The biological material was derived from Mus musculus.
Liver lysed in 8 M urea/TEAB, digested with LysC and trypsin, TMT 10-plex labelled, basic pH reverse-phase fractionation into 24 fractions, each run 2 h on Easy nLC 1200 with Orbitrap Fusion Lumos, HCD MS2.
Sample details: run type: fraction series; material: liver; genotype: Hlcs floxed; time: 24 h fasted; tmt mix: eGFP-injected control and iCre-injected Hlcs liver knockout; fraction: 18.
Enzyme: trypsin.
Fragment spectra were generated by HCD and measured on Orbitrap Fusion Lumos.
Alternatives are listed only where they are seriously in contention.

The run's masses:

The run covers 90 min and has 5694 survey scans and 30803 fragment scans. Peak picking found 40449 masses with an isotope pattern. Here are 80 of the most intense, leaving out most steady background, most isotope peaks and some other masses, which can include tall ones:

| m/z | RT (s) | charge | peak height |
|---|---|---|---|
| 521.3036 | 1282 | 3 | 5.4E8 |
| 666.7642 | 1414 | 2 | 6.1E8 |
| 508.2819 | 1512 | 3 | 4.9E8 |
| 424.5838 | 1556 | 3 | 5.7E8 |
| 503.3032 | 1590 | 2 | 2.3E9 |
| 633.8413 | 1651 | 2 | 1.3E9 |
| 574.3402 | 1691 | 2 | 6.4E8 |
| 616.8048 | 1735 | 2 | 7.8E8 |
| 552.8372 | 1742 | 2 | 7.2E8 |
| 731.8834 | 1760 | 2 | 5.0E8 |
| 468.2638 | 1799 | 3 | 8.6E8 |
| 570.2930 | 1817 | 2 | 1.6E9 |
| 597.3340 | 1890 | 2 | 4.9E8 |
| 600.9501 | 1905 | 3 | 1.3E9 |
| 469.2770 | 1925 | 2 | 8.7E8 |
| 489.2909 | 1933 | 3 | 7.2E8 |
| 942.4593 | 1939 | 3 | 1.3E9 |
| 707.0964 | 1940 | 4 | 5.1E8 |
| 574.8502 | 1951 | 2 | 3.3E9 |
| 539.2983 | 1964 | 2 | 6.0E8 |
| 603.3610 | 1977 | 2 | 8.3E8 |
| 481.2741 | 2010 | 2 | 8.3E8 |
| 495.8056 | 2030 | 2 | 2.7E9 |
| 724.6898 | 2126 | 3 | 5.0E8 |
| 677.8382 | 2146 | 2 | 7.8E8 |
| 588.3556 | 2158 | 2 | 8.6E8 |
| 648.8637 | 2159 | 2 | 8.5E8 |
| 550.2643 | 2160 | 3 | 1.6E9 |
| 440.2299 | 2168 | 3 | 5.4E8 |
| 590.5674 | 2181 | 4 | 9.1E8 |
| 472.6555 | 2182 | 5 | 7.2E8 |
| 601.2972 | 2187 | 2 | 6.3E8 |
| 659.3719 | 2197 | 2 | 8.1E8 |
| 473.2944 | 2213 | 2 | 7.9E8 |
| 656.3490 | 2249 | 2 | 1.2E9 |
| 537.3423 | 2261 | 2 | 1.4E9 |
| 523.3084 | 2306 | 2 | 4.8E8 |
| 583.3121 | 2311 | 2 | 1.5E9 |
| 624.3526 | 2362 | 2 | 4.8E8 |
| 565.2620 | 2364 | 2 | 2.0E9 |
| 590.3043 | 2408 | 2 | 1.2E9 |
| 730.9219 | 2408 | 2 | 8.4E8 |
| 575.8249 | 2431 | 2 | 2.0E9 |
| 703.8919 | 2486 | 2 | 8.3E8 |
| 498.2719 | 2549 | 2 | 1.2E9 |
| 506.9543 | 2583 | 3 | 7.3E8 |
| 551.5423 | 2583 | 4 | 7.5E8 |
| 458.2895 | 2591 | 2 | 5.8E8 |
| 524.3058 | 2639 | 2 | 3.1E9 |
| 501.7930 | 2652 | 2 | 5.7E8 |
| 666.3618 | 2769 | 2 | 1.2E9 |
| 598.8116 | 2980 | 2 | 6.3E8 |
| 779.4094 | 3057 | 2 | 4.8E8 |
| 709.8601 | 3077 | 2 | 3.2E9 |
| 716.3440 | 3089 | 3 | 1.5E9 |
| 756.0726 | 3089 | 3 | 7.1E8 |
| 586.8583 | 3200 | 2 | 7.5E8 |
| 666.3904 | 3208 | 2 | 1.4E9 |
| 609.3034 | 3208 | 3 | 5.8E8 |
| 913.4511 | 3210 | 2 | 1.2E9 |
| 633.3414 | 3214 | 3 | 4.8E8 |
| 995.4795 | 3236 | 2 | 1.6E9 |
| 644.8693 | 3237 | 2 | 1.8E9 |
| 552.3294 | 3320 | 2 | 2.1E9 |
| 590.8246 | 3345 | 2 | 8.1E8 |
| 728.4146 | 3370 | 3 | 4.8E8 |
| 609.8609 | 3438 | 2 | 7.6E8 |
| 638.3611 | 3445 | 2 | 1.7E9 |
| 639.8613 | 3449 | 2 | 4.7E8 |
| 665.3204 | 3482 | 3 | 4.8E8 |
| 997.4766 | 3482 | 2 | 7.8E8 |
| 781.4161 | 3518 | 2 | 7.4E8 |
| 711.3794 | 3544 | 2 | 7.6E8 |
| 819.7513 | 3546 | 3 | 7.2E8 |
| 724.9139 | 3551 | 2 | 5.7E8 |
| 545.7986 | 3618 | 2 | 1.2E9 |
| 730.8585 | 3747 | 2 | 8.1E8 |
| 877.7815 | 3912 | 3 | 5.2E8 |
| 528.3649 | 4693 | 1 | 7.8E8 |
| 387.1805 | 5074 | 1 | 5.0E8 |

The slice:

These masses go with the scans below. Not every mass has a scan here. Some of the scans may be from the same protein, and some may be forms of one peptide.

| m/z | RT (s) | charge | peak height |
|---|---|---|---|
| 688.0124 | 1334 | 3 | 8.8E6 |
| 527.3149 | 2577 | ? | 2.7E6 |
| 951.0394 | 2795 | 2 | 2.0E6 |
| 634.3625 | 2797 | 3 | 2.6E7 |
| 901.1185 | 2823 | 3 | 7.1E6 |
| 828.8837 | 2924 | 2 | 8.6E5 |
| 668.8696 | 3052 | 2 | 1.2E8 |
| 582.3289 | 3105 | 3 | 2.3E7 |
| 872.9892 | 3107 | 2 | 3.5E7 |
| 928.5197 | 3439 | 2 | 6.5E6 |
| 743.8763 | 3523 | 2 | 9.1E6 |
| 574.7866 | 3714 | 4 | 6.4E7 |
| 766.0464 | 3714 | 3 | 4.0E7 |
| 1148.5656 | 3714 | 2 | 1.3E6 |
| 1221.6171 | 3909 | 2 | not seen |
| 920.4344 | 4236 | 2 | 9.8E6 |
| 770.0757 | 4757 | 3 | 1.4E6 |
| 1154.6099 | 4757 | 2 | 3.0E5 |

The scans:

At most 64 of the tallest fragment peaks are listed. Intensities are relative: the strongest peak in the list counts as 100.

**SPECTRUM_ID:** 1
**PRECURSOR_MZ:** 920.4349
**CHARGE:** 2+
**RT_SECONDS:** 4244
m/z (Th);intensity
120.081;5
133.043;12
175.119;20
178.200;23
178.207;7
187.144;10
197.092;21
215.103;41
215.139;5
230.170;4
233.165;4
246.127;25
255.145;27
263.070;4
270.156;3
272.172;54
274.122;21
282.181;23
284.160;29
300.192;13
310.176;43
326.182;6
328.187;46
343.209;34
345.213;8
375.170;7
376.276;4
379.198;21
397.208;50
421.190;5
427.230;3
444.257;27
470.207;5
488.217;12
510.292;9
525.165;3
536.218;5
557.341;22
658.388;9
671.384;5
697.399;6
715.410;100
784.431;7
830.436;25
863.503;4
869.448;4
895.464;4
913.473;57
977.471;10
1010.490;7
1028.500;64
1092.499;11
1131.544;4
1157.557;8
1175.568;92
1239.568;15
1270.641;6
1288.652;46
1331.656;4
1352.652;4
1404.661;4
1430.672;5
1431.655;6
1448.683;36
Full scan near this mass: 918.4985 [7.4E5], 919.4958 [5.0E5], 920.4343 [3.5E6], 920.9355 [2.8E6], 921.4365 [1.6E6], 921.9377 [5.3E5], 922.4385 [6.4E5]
ID: (+42.01)-ATLC(+57.02)LFDM(+15.99)DGTLTAPR
Chance of being right: 99%
Could also be: none found
Peak labels:
* 120.081 = immonium F
* 133.043 = immonium C(cam)
* 175.119 = y1
* 187.144 = int TL-CO
* 197.092 = b2-H2O
* 215.103 = b2
* 215.139 = int TL
* 246.127 = int LC(+57.02)-CO
* 255.145 = y2-NH3
* 263.070 = int DM(+15.99)
* 272.172 = y2
* 274.122 = int LC(+57.02)
* 300.192 = a3
* 310.176 = b3-H2O
* 326.182 = y3-NH3
* 328.187 = b3
* 343.209 = y3
* 375.170 = int TLC(+57.02)
* 421.190 = int C(+57.02)LF
* 427.230 = y4-NH3
* 444.257 = y4
* 470.207 = b4-H2O
* 488.217 = b4
* 525.165 = int FDM(+15.99)D
* 536.218 = int C(+57.02)LFD
* 557.341 = y5
* 658.388 = y6
* 697.399 = y7-H2O
* 715.410 = y7
* 830.436 = y8
* 913.473 = y9-CH4SO
* 977.471 = y9
* 1028.500 = y10-CH4SO
* 1092.499 = y10
* 1175.568 = y11-CH4SO
* 1239.568 = y11
* 1288.652 = y12-CH4SO
* 1352.652 = y12
* 1448.683 = y13-CH4SO

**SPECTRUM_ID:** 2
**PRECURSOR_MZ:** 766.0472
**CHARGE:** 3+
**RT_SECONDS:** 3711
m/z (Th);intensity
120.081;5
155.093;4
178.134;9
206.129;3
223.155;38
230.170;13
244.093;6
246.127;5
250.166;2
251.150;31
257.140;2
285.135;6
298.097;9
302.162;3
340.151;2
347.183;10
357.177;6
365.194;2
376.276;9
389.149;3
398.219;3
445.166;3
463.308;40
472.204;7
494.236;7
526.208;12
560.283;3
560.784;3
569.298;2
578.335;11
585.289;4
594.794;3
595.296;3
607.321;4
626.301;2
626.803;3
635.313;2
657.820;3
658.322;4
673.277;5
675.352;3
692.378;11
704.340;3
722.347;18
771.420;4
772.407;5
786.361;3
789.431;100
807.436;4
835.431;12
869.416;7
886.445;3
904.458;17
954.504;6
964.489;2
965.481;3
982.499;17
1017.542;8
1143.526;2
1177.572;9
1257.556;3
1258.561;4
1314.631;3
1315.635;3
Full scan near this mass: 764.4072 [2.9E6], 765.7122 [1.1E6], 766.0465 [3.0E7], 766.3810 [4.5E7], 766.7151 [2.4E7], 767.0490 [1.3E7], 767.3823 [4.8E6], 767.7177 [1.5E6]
ID: HLNEIDLFHC(+57.02)IDPNDSK(+229.16)
Chance of being right: 99%
Could also be: none found
Peak labels:
* 120.081 = immonium F
* 223.155 = a2
* 230.170 = whole tag
* 244.093 = int NE
* 251.150 = b2
* 257.140 = int FH-CO
* 285.135 = int FH
* 298.097 = int HC(+57.02)
* 347.183 = b3-H2O
* 357.177 = int LNE
* 365.194 = b3
* 376.276 = y1
* 389.149 = int C(+57.02)ID
* 398.219 = int LFH
* 445.166 = int FHC(+57.02)
* 463.308 = y2
* 472.204 = int NEID
* 494.236 = b4
* 526.208 = int HC(+57.02)ID
* 560.283 = b9^2+
* 560.784 = b9^2+ isotope
* 578.335 = y3
* 607.321 = b5
* 657.820 = y9^2+
* 658.322 = y9^2+ isotope
* 675.352 = y4-NH3
* 692.378 = y4
* 704.340 = b6-H2O
* 722.347 = b6
* 771.420 = y5-H2O
* 772.407 = y5-NH3
* 789.431 = y5
* 807.436 = a7
* 835.431 = b7
* 886.445 = y6-H2O
* 904.458 = y6
* 954.504 = a8
* 964.489 = b8-H2O
* 965.481 = b8-NH3
* 982.499 = b8
* 1017.542 = y7
* 1177.572 = y8
* 1314.631 = y9
* 1315.635 = y9 isotope

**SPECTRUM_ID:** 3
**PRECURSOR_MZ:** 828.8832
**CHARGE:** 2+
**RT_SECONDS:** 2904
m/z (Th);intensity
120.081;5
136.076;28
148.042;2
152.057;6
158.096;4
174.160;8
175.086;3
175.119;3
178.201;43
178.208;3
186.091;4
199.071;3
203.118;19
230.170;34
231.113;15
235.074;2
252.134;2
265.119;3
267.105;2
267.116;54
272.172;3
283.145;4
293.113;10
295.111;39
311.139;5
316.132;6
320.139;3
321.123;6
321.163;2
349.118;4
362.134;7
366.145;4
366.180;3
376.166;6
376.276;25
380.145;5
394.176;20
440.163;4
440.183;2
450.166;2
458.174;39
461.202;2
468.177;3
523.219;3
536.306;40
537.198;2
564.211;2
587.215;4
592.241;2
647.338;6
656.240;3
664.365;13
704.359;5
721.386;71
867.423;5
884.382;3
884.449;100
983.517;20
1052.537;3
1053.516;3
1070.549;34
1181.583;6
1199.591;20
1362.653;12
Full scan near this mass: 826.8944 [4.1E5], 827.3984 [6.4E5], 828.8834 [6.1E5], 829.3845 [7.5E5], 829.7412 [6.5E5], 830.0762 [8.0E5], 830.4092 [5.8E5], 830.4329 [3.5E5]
ID: M(+15.99)FYESVYGQC(+57.02)K(+229.16)
Chance of being right: 99%
Could also be: none found
Peak labels:
* 120.081 = immonium F
* 136.076 = immonium Y
* 230.170 = whole tag
* 231.113 = b2-CH4SO
* 265.119 = int YE-CO
* 267.116 = a2
* 283.145 = int FY-CO
* 293.113 = int YE
* 295.111 = b2
* 311.139 = int FY
* 362.134 = int YES-H2O
* 376.276 = y1
* 380.145 = int YES
* 394.176 = b3-CH4SO
* 440.163 = b3-H2O
* 440.183 = int FYE
* 458.174 = b3
* 523.219 = b4-CH4SO
* 536.306 = y2
* 587.215 = b4
* 647.338 = y3-NH3
* 656.240 = b5-H2O
* 664.365 = y3
* 704.359 = y4-NH3
* 721.386 = y4
* 867.423 = y5-NH3
* 884.449 = y5
* 983.517 = y6
* 1052.537 = y7-H2O
* 1053.516 = y7-NH3
* 1070.549 = y7
* 1181.583 = y8-H2O
* 1199.591 = y8
* 1362.653 = y9

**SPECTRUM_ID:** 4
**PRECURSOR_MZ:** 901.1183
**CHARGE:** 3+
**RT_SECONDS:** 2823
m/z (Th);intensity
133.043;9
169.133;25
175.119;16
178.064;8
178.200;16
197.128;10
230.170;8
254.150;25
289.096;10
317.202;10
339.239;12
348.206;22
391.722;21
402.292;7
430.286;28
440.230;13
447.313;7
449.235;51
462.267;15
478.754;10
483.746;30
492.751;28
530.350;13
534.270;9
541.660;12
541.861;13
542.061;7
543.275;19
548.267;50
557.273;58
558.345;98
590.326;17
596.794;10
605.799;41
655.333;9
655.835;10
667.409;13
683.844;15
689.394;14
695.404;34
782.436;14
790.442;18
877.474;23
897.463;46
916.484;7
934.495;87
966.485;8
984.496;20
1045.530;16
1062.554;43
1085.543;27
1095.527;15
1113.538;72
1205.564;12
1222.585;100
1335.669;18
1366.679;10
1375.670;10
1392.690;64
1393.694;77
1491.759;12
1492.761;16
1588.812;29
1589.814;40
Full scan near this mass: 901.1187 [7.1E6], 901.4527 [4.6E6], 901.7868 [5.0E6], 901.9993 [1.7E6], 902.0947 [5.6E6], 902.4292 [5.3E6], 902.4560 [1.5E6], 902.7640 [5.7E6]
ID: (+229.16)-SLQHSDSEPVGIC(+57.02)QGSTVQSSLR
Chance of being right: 99%
Could also be: none found
Peak labels:
* 133.043 = immonium C(cam)
* 169.133 = int PV-CO
* 175.119 = y1
* 197.128 = int PV
* 230.170 = whole tag
* 254.150 = int PVG
* 289.096 = int C(+57.02)Q
* 317.202 = b1
* 348.206 = b4^2+
* 391.722 = b5^2+
* 402.292 = a2
* 430.286 = b2
* 440.230 = b6-H2O^2+
* 449.235 = b6^2+
* 462.267 = y4
* 483.746 = b7-H2O^2+
* 492.751 = b7^2+
* 530.350 = a3
* 548.267 = b8-H2O^2+
* 557.273 = b8^2+
* 558.345 = b3
* 590.326 = y5
* 596.794 = b9-H2O^2+
* 605.799 = b9^2+
* 655.333 = b10^2+
* 655.835 = b10^2+ isotope
* 667.409 = a4
* 683.844 = b11^2+
* 689.394 = y6
* 695.404 = b4
* 782.436 = b5
* 790.442 = y7
* 877.474 = y8
* 897.463 = b6
* 916.484 = y9-H2O
* 934.495 = y9
* 966.485 = b7-H2O
* 984.496 = b7
* 1045.530 = y10-NH3
* 1062.554 = y10
* 1085.543 = a8
* 1095.527 = b8-H2O
* 1113.538 = b8
* 1205.564 = y11-NH3
* 1222.585 = y11
* 1335.669 = y12
* 1366.679 = b11
* 1375.670 = y13-NH3
* 1392.690 = y13
* 1393.694 = y13 isotope
* 1491.759 = y14
* 1492.761 = y14 isotope
* 1588.812 = y15
* 1589.814 = y15 isotope

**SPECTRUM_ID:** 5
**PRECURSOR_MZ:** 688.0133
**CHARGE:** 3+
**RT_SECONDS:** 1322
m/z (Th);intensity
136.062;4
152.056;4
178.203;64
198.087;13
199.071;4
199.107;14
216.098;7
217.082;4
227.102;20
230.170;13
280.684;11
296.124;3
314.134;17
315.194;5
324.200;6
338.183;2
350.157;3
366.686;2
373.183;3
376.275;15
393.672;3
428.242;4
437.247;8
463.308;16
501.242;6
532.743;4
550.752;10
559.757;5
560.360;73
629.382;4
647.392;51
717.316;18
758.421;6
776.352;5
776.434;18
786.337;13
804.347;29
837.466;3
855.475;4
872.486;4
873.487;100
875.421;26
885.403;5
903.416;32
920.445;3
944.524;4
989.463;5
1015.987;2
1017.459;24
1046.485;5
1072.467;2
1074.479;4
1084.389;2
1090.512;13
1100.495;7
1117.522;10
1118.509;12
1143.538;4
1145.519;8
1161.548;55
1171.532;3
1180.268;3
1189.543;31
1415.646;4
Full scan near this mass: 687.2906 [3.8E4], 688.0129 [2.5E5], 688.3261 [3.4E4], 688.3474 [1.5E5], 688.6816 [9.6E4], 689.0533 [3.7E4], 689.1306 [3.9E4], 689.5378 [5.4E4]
ID: SREQSESVNTAPESPSK(+229.16)
Chance of being right: 98%
Could also be: none found
Peak labels:
* 198.087 = int QS-H2O
* 199.071 = int SE-H2O
* 199.107 = int PE-CO
* 216.098 = int QS
* 217.082 = int SE
* 227.102 = int PE
* 230.170 = whole tag
* 280.684 = y3^2+
* 296.124 = int PES-H2O
* 314.134 = int PES
* 315.194 = y4-H2O^2+
* 324.200 = y4^2+
* 350.157 = b6-H2O^2+
* 373.183 = b3
* 376.275 = y1
* 393.672 = b7-H2O^2+
* 428.242 = y6-H2O^2+
* 437.247 = y6^2+
* 463.308 = y2
* 501.242 = b4
* 550.752 = b10-H2O^2+
* 559.757 = b10^2+
* 560.360 = y3
* 629.382 = y4-H2O
* 647.392 = y4
* 717.316 = b6
* 758.421 = y5-H2O
* 776.352 = a7
* 776.434 = y5
* 786.337 = b7-H2O
* 804.347 = b7
* 855.475 = y6-H2O
* 873.487 = y6
* 875.421 = a8
* 885.403 = b8-H2O
* 903.416 = b8
* 944.524 = y7
* 989.463 = a9
* 1017.459 = b9
* 1090.512 = a10
* 1100.495 = b10-H2O
* 1118.509 = b10
* 1161.548 = a11
* 1171.532 = b11-H2O
* 1189.543 = b11
* 1415.646 = b13

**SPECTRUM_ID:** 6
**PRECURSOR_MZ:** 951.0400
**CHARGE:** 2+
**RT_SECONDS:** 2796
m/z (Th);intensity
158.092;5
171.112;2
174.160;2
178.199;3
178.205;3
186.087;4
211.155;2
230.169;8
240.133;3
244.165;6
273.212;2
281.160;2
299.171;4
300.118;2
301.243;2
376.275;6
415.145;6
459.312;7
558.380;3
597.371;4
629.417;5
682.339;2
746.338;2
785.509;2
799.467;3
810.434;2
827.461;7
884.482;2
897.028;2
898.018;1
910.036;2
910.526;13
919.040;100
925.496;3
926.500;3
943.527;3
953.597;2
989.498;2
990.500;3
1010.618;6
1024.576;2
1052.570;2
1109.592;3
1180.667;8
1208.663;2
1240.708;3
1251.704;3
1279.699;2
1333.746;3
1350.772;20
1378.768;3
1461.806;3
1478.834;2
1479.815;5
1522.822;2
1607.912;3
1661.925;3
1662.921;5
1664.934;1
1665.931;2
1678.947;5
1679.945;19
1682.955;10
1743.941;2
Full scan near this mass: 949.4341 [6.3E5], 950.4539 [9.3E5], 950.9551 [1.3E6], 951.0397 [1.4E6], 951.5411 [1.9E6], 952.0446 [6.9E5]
ID: RVLVETEGPAGVAVM(+15.99)K(+229.16)
Chance of being right: 90%
Could also be: none found
Peak labels:
* 230.169 = whole tag
* 376.275 = y1
* 459.312 = y2-CH4SO
* 558.380 = y3-CH4SO
* 597.371 = b5
* 629.417 = y4-CH4SO
* 785.509 = y6-CH4SO
* 799.467 = a7
* 810.434 = b7-NH3
* 827.461 = b7
* 884.482 = b8
* 919.040 = prec-CH4SO^2+
* 953.597 = y8-CH4SO
* 1010.618 = y9-CH4SO
* 1024.576 = a10
* 1052.570 = b10
* 1109.592 = b11
* 1180.667 = a12
* 1208.663 = b12
* 1240.708 = y11-CH4SO
* 1251.704 = a13
* 1279.699 = b13
* 1350.772 = a14
* 1378.768 = b14
* 1461.806 = b15-CH4SO

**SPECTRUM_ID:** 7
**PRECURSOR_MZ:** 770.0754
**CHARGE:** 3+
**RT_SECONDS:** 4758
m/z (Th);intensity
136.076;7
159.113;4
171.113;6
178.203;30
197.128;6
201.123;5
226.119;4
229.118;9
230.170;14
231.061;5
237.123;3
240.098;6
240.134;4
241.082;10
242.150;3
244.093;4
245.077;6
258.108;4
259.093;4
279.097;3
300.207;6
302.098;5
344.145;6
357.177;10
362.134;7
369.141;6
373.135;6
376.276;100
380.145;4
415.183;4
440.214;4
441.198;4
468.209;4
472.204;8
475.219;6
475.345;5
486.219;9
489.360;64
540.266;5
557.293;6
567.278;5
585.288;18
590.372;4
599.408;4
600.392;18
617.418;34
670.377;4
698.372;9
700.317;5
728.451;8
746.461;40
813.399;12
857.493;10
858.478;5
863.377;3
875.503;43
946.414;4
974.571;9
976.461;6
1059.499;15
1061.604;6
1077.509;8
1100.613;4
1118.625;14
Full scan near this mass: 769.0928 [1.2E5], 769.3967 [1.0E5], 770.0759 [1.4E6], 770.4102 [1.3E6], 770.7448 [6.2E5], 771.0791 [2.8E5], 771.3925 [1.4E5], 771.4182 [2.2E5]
ID: LGADEVIDYTLGSVEEQLK(+229.16)
Chance of being right: 99%
Could also be: none found
Peak labels:
* 136.076 = immonium Y
* 171.113 = b2
* 201.123 = int EV-CO
* 229.118 = int EV
* 230.170 = whole tag
* 240.098 = int EQ-H2O
* 241.082 = int EE-H2O
* 242.150 = b3
* 244.093 = int GAD
* 245.077 = int DE
* 258.108 = int EQ
* 259.093 = int EE
* 279.097 = int DY
* 344.145 = int DEV
* 357.177 = b4
* 362.134 = int DYT-H2O
* 373.135 = int GADE
* 376.276 = y1
* 380.145 = int DYT
* 415.183 = int ADEV
* 468.209 = b5-H2O
* 486.219 = b5
* 489.360 = y2
* 557.293 = a6
* 567.278 = b6-H2O
* 585.288 = b6
* 599.408 = y3-H2O
* 600.392 = y3-NH3
* 617.418 = y3
* 670.377 = a7
* 698.372 = b7
* 728.451 = y4-H2O
* 746.461 = y4
* 813.399 = b8
* 857.493 = y5-H2O
* 858.478 = y5-NH3
* 875.503 = y5
* 974.571 = y6
* 976.461 = b9
* 1059.499 = b10-H2O
* 1061.604 = y7
* 1077.509 = b10
* 1100.613 = y8-H2O
* 1118.625 = y8

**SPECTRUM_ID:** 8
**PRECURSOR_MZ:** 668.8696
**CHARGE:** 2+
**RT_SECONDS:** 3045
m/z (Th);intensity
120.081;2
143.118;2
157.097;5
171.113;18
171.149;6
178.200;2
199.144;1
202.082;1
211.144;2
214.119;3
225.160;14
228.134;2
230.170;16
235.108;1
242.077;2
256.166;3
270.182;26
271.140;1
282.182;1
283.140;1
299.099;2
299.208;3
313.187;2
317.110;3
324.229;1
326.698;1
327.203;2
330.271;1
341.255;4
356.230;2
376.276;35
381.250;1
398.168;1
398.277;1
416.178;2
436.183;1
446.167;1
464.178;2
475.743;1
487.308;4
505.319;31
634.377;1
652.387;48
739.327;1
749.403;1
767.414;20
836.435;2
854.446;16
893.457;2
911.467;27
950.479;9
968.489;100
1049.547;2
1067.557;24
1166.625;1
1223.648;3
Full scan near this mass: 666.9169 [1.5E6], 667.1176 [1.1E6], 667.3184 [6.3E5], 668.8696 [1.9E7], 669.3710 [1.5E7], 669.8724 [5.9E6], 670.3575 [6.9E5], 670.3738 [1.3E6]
ID: IGVVGGSDFEK(+229.16)
Chance of being right: 99%
Could also be: none found
Peak labels:
* 120.081 = immonium F
* 143.118 = a2
* 157.097 = int GV
* 171.113 = b2
* 171.149 = int VV-CO
* 199.144 = int VV
* 202.082 = int GGS
* 214.119 = int VGG
* 230.170 = whole tag
* 256.166 = int GVV
* 270.182 = b3
* 313.187 = int GVVG
* 317.110 = int GGSD
* 376.276 = y1
* 475.743 = y7-H2O^2+
* 487.308 = y2-H2O
* 505.319 = y2
* 634.377 = y3-H2O
* 652.387 = y3
* 749.403 = y4-H2O
* 767.414 = y4
* 836.435 = y5-H2O
* 854.446 = y5
* 893.457 = y6-H2O
* 911.467 = y6
* 950.479 = y7-H2O
* 968.489 = y7
* 1049.547 = y8-H2O
* 1067.557 = y8
* 1166.625 = y9
* 1223.648 = y10

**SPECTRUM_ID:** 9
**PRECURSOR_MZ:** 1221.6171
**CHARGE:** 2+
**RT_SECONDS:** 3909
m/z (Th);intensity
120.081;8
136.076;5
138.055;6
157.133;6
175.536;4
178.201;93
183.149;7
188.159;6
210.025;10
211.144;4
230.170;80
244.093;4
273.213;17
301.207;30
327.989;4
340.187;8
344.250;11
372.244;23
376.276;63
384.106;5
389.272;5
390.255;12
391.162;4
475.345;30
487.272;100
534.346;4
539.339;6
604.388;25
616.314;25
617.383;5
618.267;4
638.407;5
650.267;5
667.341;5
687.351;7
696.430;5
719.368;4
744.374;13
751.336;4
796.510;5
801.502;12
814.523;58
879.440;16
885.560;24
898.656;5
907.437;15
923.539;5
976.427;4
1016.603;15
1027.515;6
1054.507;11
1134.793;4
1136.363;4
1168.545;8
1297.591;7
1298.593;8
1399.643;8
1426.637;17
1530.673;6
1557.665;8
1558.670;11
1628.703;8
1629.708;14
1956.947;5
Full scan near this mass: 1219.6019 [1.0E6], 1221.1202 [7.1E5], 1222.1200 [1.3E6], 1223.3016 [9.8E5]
ID: (+229.16)-AAN(+0.98)EAGYFNEEMAPIEVK(+229.16)
Chance of being right: 99%
Could also be: none found
Peak labels:
* 120.081 = immonium F
* 136.076 = immonium Y
* 183.149 = int PI-CO
* 211.144 = int PI
* 230.170 = whole tag
* 244.093 = int NE
* 273.213 = a1
* 301.207 = b1
* 340.187 = int PIE
* 344.250 = a2
* 372.244 = b2
* 376.276 = y1
* 391.162 = int FNE
* 475.345 = y2
* 487.272 = b3
* 604.388 = y3
* 616.314 = b4
* 687.351 = b5
* 744.374 = b6
* 796.510 = y5-H2O
* 814.523 = y5
* 879.440 = a7
* 885.560 = y6
* 907.437 = b7
* 1016.603 = y7
* 1054.507 = b8
* 1168.545 = b9
* 1297.591 = b10
* 1298.593 = b10 isotope
* 1426.637 = b11
* 1557.665 = b12
* 1558.670 = b12 isotope
* 1628.703 = b13
* 1629.708 = b13 isotope

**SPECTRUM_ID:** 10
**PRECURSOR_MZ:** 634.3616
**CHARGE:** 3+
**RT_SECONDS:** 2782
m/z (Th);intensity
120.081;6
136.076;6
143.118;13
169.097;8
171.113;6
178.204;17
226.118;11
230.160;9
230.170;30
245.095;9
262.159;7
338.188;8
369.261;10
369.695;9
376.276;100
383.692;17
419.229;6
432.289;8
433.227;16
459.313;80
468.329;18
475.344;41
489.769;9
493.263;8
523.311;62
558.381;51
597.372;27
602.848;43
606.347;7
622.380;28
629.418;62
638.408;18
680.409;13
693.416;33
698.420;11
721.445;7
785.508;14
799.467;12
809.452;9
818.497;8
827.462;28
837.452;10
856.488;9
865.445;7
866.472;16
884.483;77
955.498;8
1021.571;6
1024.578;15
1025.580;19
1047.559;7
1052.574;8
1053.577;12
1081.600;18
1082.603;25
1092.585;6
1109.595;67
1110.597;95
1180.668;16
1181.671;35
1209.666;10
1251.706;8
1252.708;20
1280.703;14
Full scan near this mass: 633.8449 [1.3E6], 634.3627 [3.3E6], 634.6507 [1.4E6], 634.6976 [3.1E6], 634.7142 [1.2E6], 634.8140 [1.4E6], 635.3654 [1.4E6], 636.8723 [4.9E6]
The same neutral mass as scan 6, at another charge and at about the same time. The peaks in common include that scan's b5, b7, b8, b10, b11 and y1.
ID: RVLVETEGPAGVAVM(+15.99)K(+229.16)
Chance of being right: 99%
Could also be: none found
Peak labels:
* 120.081 = b2-NH3^2+
* 226.118 = int GPA
* 230.160 = y2-CH4SO^2+
* 230.170 = whole tag
* 262.159 = y2^2+
* 369.261 = b3
* 376.276 = y1
* 459.313 = y2-CH4SO
* 468.329 = b4
* 523.311 = y2
* 558.381 = y3-CH4SO
* 597.372 = b5
* 622.380 = y3
* 629.418 = y4-CH4SO
* 680.409 = b6-H2O
* 693.416 = y4
* 698.420 = b6
* 785.508 = y6-CH4SO
* 799.467 = a7
* 809.452 = b7-H2O
* 827.462 = b7
* 856.488 = a8
* 866.472 = b8-H2O
* 884.483 = b8
* 1024.578 = a10
* 1052.574 = b10
* 1081.600 = a11
* 1109.595 = b11

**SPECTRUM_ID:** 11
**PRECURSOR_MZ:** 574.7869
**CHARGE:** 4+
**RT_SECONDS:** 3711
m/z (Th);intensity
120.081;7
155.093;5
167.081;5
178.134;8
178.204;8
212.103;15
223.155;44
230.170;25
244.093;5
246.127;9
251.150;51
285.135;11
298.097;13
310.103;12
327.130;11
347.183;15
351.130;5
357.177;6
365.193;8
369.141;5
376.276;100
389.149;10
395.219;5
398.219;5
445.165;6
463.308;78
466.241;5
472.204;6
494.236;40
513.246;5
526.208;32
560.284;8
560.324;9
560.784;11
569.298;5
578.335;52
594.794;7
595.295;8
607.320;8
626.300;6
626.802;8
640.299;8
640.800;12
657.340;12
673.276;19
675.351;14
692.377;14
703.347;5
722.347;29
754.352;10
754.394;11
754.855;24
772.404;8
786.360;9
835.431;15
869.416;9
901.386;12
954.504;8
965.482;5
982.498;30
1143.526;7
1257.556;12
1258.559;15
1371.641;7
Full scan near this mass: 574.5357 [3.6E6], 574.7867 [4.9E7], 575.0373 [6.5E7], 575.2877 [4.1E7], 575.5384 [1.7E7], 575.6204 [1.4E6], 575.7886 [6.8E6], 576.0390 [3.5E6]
The same neutral mass as scan 2, at another charge and at about the same time. Recurring here: that scan's b6, b7, b8, b9^2+, y1, y2, y3 and y4.
ID: HLNEIDLFHC(+57.02)IDPNDSK(+229.16)
Chance of being right: 99%
Could also be: none found
Peak labels:
* 120.081 = immonium F
* 212.103 = int PN
* 223.155 = a2
* 230.170 = whole tag
* 244.093 = int NE
* 251.150 = b2
* 285.135 = int FH
* 298.097 = int HC(+57.02)
* 327.130 = int DPN
* 347.183 = b3-H2O
* 357.177 = int LNE
* 365.193 = b3
* 376.276 = y1
* 389.149 = int C(+57.02)ID
* 395.219 = y5^2+
* 398.219 = int LFH
* 445.165 = int FHC(+57.02)
* 463.308 = y2
* 466.241 = a4
* 472.204 = int NEID
* 494.236 = b4
* 513.246 = int DLFH
* 526.208 = int HC(+57.02)ID
* 560.284 = b9^2+
* 560.324 = y3-H2O
* 578.335 = y3
* 607.320 = b5
* 640.299 = b10^2+
* 640.800 = b10^2+ isotope
* 675.351 = y4-NH3
* 692.377 = y4
* 722.347 = b6
* 754.352 = b12^2+
* 772.404 = y5-NH3
* 835.431 = b7
* 954.504 = a8
* 982.498 = b8

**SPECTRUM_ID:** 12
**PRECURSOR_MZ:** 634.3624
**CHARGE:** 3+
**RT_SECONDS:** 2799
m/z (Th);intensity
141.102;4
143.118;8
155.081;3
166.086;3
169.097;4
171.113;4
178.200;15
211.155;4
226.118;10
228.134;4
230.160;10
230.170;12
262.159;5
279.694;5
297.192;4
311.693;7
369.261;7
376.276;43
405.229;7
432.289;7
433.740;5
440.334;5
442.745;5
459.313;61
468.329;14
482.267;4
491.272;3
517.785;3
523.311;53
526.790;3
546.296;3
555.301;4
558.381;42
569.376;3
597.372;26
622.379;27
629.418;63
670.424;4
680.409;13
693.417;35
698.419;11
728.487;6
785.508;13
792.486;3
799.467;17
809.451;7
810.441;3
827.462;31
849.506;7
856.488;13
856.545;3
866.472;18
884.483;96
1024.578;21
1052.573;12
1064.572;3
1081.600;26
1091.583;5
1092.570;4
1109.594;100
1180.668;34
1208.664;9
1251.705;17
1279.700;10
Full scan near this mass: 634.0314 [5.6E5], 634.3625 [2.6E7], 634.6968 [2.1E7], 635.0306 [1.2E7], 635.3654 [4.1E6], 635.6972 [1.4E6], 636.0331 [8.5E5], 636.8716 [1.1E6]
The same neutral mass as scan 6, in a different charge state and at about the same time. The peaks in common include scan 6's b5, b7, b8, b10, b11, b12, b13 and y1.
ID: RVLVETEGPAGVAVM(+15.99)K(+229.16)
Chance of being right: 99%
Could also be: none found
Peak labels:
* 141.102 = int PA-CO
* 143.118 = int VA-CO
* 155.081 = int GP
* 169.097 = int PA
* 171.113 = int VA
* 226.118 = int GPA
* 228.134 = int AGV
* 230.160 = y2-CH4SO^2+
* 230.170 = whole tag
* 262.159 = y2^2+
* 279.694 = y3-CH4SO^2+
* 311.693 = y3^2+
* 369.261 = b3
* 376.276 = y1
* 405.229 = b7-H2O^2+
* 433.740 = b8-H2O^2+
* 440.334 = a4
* 442.745 = b8^2+
* 459.313 = y2-CH4SO
* 468.329 = b4
* 482.267 = b9-H2O^2+
* 491.272 = b9^2+
* 517.785 = b10-H2O^2+
* 523.311 = y2
* 526.790 = b10^2+
* 546.296 = b11-H2O^2+
* 555.301 = b11^2+
* 558.381 = y3-CH4SO
* 569.376 = a5
* 597.372 = b5
* 622.379 = y3
* 629.418 = y4-CH4SO
* 670.424 = a6
* 680.409 = b6-H2O
* 693.417 = y4
* 698.419 = b6
* 728.487 = y5-CH4SO
* 785.508 = y6-CH4SO
* 792.486 = y5
* 799.467 = a7
* 809.451 = b7-H2O
* 810.441 = b7-NH3
* 827.462 = b7
* 849.506 = y6
* 856.488 = a8
* 856.545 = y7-CH4SO
* 866.472 = b8-H2O
* 884.483 = b8
* 1024.578 = a10
* 1052.573 = b10
* 1081.600 = a11
* 1091.583 = b11-H2O
* 1092.570 = b11-NH3
* 1109.594 = b11
* 1180.668 = a12
* 1208.664 = b12
* 1251.705 = a13
* 1279.700 = b13

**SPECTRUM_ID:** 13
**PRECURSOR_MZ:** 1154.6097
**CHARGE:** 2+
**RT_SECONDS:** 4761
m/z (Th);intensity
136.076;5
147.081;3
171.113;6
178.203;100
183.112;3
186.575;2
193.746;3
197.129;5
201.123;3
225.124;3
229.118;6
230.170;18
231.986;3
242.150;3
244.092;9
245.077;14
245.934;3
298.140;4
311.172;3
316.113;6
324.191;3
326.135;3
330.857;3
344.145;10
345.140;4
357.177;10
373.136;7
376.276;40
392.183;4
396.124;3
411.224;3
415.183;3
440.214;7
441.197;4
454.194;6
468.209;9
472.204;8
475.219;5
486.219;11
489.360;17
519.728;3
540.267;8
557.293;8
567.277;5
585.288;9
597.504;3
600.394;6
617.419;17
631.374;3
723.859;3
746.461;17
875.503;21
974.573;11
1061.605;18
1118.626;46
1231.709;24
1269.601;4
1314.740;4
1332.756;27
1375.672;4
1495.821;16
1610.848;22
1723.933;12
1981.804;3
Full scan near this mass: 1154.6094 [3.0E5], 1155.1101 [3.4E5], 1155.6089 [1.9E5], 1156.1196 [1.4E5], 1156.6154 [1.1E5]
Same neutral mass as scan 7, at another charge and at about the same time. The peaks in common include scan 7's y1, y2, y3, y4, y5, y6, y7 and y8.
ID: LGADEVIDYTLGSVEEQLK(+229.16)
Chance of being right: 99%
Could also be: none found
Peak labels:
* 136.076 = immonium Y
* 171.113 = b2
* 201.123 = int EV-CO
* 229.118 = int EV
* 230.170 = whole tag
* 242.150 = b3
* 244.092 = int GAD
* 245.077 = int DE
* 316.113 = int ADE
* 326.135 = int DEV-H2O
* 344.145 = int DEV
* 357.177 = b4
* 373.136 = int GADE
* 376.276 = y1
* 392.183 = int IDY
* 415.183 = int ADEV
* 468.209 = b5-H2O
* 486.219 = b5
* 489.360 = y2
* 557.293 = a6
* 567.277 = b6-H2O
* 585.288 = b6
* 600.394 = y3-NH3
* 617.419 = y3
* 746.461 = y4
* 875.503 = y5
* 974.573 = y6
* 1061.605 = y7
* 1118.626 = y8
* 1231.709 = y9
* 1314.740 = y10-H2O
* 1332.756 = y10
* 1495.821 = y11
* 1610.848 = y12
* 1723.933 = y13

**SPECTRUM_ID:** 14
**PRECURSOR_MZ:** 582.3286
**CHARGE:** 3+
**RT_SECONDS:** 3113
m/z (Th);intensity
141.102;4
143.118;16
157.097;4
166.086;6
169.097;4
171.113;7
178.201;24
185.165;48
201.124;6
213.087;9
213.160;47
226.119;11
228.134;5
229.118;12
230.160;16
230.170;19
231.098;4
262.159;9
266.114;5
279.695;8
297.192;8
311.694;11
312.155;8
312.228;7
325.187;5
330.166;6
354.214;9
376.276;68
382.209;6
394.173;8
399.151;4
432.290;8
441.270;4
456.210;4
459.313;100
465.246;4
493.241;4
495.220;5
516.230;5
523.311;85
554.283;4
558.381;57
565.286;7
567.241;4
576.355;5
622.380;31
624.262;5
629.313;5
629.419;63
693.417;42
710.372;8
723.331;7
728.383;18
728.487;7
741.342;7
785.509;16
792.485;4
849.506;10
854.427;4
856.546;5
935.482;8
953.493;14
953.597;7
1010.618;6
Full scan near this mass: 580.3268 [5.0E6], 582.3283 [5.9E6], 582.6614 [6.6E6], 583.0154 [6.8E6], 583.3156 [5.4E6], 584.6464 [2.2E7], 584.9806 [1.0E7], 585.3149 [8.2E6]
Compared with scan 10, the neutral mass is about 156.10 Da lighter. The peaks in common include scan 10's y1, y2, y2^2+, y3 and y4. Moved by the same mass: that scan's b3 to 213.160 (b2 here), b4 to 312.228 (b3 here), b5 to 441.270 (b4 here), b8 to 728.383 (b7 here), b11 to 953.493 (b10 here).
ID: VLVETEGPAGVAVM(+15.99)K(+229.16)
Chance of being right: 99%
Could also be: none found
Peak labels:
* 141.102 = int PA-CO
* 143.118 = int VA-CO
* 157.097 = int GV
* 169.097 = int PA
* 171.113 = int VA
* 185.165 = a2
* 201.124 = int VE-CO
* 213.087 = int ET-H2O
* 213.160 = b2
* 226.119 = int GPA
* 228.134 = int AGV
* 229.118 = int VE
* 230.160 = y2-CH4SO^2+
* 230.170 = whole tag
* 231.098 = int ET
* 262.159 = y2^2+
* 279.695 = y3-CH4SO^2+
* 311.694 = y3^2+
* 312.155 = int VET-H2O
* 312.228 = b3
* 325.187 = int PAGV
* 330.166 = int VET
* 376.276 = y1
* 441.270 = b4
* 459.313 = y2-CH4SO
* 523.311 = y2
* 558.381 = y3-CH4SO
* 622.380 = y3
* 629.419 = y4-CH4SO
* 693.417 = y4
* 710.372 = b7-H2O
* 728.383 = b7
* 728.487 = y5-CH4SO
* 785.509 = y6-CH4SO
* 792.485 = y5
* 849.506 = y6
* 856.546 = y7-CH4SO
* 935.482 = b10-H2O
* 953.493 = b10
* 953.597 = y8-CH4SO
* 1010.618 = y9-CH4SO

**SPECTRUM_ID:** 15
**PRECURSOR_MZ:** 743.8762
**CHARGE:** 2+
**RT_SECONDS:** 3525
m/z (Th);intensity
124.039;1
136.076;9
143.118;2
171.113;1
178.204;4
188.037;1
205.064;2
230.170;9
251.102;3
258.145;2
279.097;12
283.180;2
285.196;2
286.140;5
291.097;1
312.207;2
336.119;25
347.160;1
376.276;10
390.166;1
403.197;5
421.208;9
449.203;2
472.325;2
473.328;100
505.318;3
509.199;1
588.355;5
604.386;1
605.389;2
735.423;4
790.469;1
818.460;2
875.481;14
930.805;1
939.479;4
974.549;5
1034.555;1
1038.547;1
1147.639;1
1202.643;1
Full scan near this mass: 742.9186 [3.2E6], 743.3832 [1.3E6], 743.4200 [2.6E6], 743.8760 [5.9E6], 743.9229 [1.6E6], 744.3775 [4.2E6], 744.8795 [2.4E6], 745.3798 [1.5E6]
ID: YDGLVGM(+15.99)FDPK(+229.16)
Chance of being right: 99%
Could also be: none found
Peak labels:
* 136.076 = immonium Y
* 143.118 = int GL-CO
* 171.113 = int GL
* 205.064 = int GM(+15.99)
* 230.170 = whole tag
* 251.102 = a2
* 279.097 = b2
* 286.140 = int DGL
* 336.119 = b3
* 376.276 = y1
* 421.208 = a4
* 449.203 = b4
* 473.328 = y2
* 588.355 = y3
* 735.423 = y4
* 818.460 = y5-CH4SO
* 875.481 = y6-CH4SO
* 939.479 = y6
* 974.549 = y7-CH4SO
* 1038.547 = y7

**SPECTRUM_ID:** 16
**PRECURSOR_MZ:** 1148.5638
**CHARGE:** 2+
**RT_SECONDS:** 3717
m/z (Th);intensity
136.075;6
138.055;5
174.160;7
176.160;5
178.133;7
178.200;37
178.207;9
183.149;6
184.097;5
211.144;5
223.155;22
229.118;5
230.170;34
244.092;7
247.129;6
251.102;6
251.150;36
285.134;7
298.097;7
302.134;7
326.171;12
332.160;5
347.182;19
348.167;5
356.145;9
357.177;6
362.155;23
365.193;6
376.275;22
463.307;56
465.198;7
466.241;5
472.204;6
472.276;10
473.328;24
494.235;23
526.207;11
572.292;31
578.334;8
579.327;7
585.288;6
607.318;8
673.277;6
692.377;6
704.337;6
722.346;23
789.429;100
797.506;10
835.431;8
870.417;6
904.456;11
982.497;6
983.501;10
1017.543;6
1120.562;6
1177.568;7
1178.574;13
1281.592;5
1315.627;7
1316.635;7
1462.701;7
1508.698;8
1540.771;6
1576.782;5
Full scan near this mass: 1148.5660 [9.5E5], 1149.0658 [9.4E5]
Same neutral mass as scan 11, in a different charge state and at about the same time. The peaks in common include that scan's b5, b6, b7, b8, y1, y2, y3 and y4.
ID: HLNEIDLFHC(+57.02)IDPNDSK(+229.16)
Chance of being right: 99%
Could also be: none found
Peak labels:
* 223.155 = a2
* 229.118 = int ID
* 230.170 = whole tag
* 244.092 = int NE
* 251.150 = b2
* 285.134 = int FH
* 298.097 = int HC(+57.02)
* 326.171 = int IDP
* 347.182 = b3-H2O
* 348.167 = b3-NH3
* 357.177 = int LNE
* 365.193 = b3
* 376.275 = y1
* 463.307 = y2
* 466.241 = a4
* 472.204 = int NEID
* 494.235 = b4
* 526.207 = int HC(+57.02)ID
* 578.334 = y3
* 579.327 = a5
* 607.318 = b5
* 692.377 = y4
* 704.337 = b6-H2O
* 722.346 = b6
* 789.429 = y5
* 835.431 = b7
* 904.456 = y6
* 982.497 = b8
* 1017.543 = y7
* 1177.568 = y8

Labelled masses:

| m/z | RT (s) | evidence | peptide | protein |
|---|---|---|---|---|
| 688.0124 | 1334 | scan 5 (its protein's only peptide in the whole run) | SREQSESVNTAPESPSK(+229.16) | Brap (rests on one peptide) |
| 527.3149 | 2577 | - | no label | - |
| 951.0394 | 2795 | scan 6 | RVLVETEGPAGVAVM(+15.99)K(+229.16) | Eci1 |
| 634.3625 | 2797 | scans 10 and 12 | RVLVETEGPAGVAVM(+15.99)K(+229.16) | Eci1 |
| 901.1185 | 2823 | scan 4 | (+229.16)-SLQHSDSEPVGIC(+57.02)QGSTVQSSLR | Fetub |
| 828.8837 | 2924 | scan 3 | M(+15.99)FYESVYGQC(+57.02)K(+229.16) | Fetub |
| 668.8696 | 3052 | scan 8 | IGVVGGSDFEK(+229.16) | Pmm2 |
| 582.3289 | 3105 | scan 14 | VLVETEGPAGVAVM(+15.99)K(+229.16) | Eci1 |
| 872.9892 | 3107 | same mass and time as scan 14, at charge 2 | VLVETEGPAGVAVM(+15.99)K(+229.16) | Eci1 |
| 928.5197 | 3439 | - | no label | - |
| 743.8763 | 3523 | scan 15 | YDGLVGM(+15.99)FDPK(+229.16) | Hars1 |
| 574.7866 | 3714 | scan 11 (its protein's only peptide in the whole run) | HLNEIDLFHC(+57.02)IDPNDSK(+229.16) | Ptges3 (rests on one peptide) |
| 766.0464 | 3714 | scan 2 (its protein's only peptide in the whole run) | HLNEIDLFHC(+57.02)IDPNDSK(+229.16) | Ptges3 (rests on one peptide) |
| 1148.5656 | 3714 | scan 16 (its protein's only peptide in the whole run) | HLNEIDLFHC(+57.02)IDPNDSK(+229.16) | Ptges3 (rests on one peptide) |
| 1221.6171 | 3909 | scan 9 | (+229.16)-AAN(+0.98)EAGYFNEEMAPIEVK(+229.16) | Acaa2 |
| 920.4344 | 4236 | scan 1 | (+42.01)-ATLC(+57.02)LFDM(+15.99)DGTLTAPR | Pmm2 |
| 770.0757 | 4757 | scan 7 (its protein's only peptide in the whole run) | LGADEVIDYTLGSVEEQLK(+229.16) | Rtn4ip1 (rests on one peptide) |
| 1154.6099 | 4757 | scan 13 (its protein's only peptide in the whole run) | LGADEVIDYTLGSVEEQLK(+229.16) | Rtn4ip1 (rests on one peptide) |

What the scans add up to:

- Scans 1 and 8: 2 peptides of Phosphomannomutase 2 (Pmm2, Q9Z2M7). These scans cover residues 2-17 and 37-47 of its 242 residues.
- Scans 3 and 4: 2 peptides of Fetuin-B (Fetub, Q9QXC1). These scans cover residues 111-121 and 225-247 of its 388 residues.
- Scans 6, 10, 12 and 14: 2 peptides of Enoyl-CoA delta isomerase 1, mitochondrial (Eci1, P42125). These scans cover residues 33-48 of its 289 residues.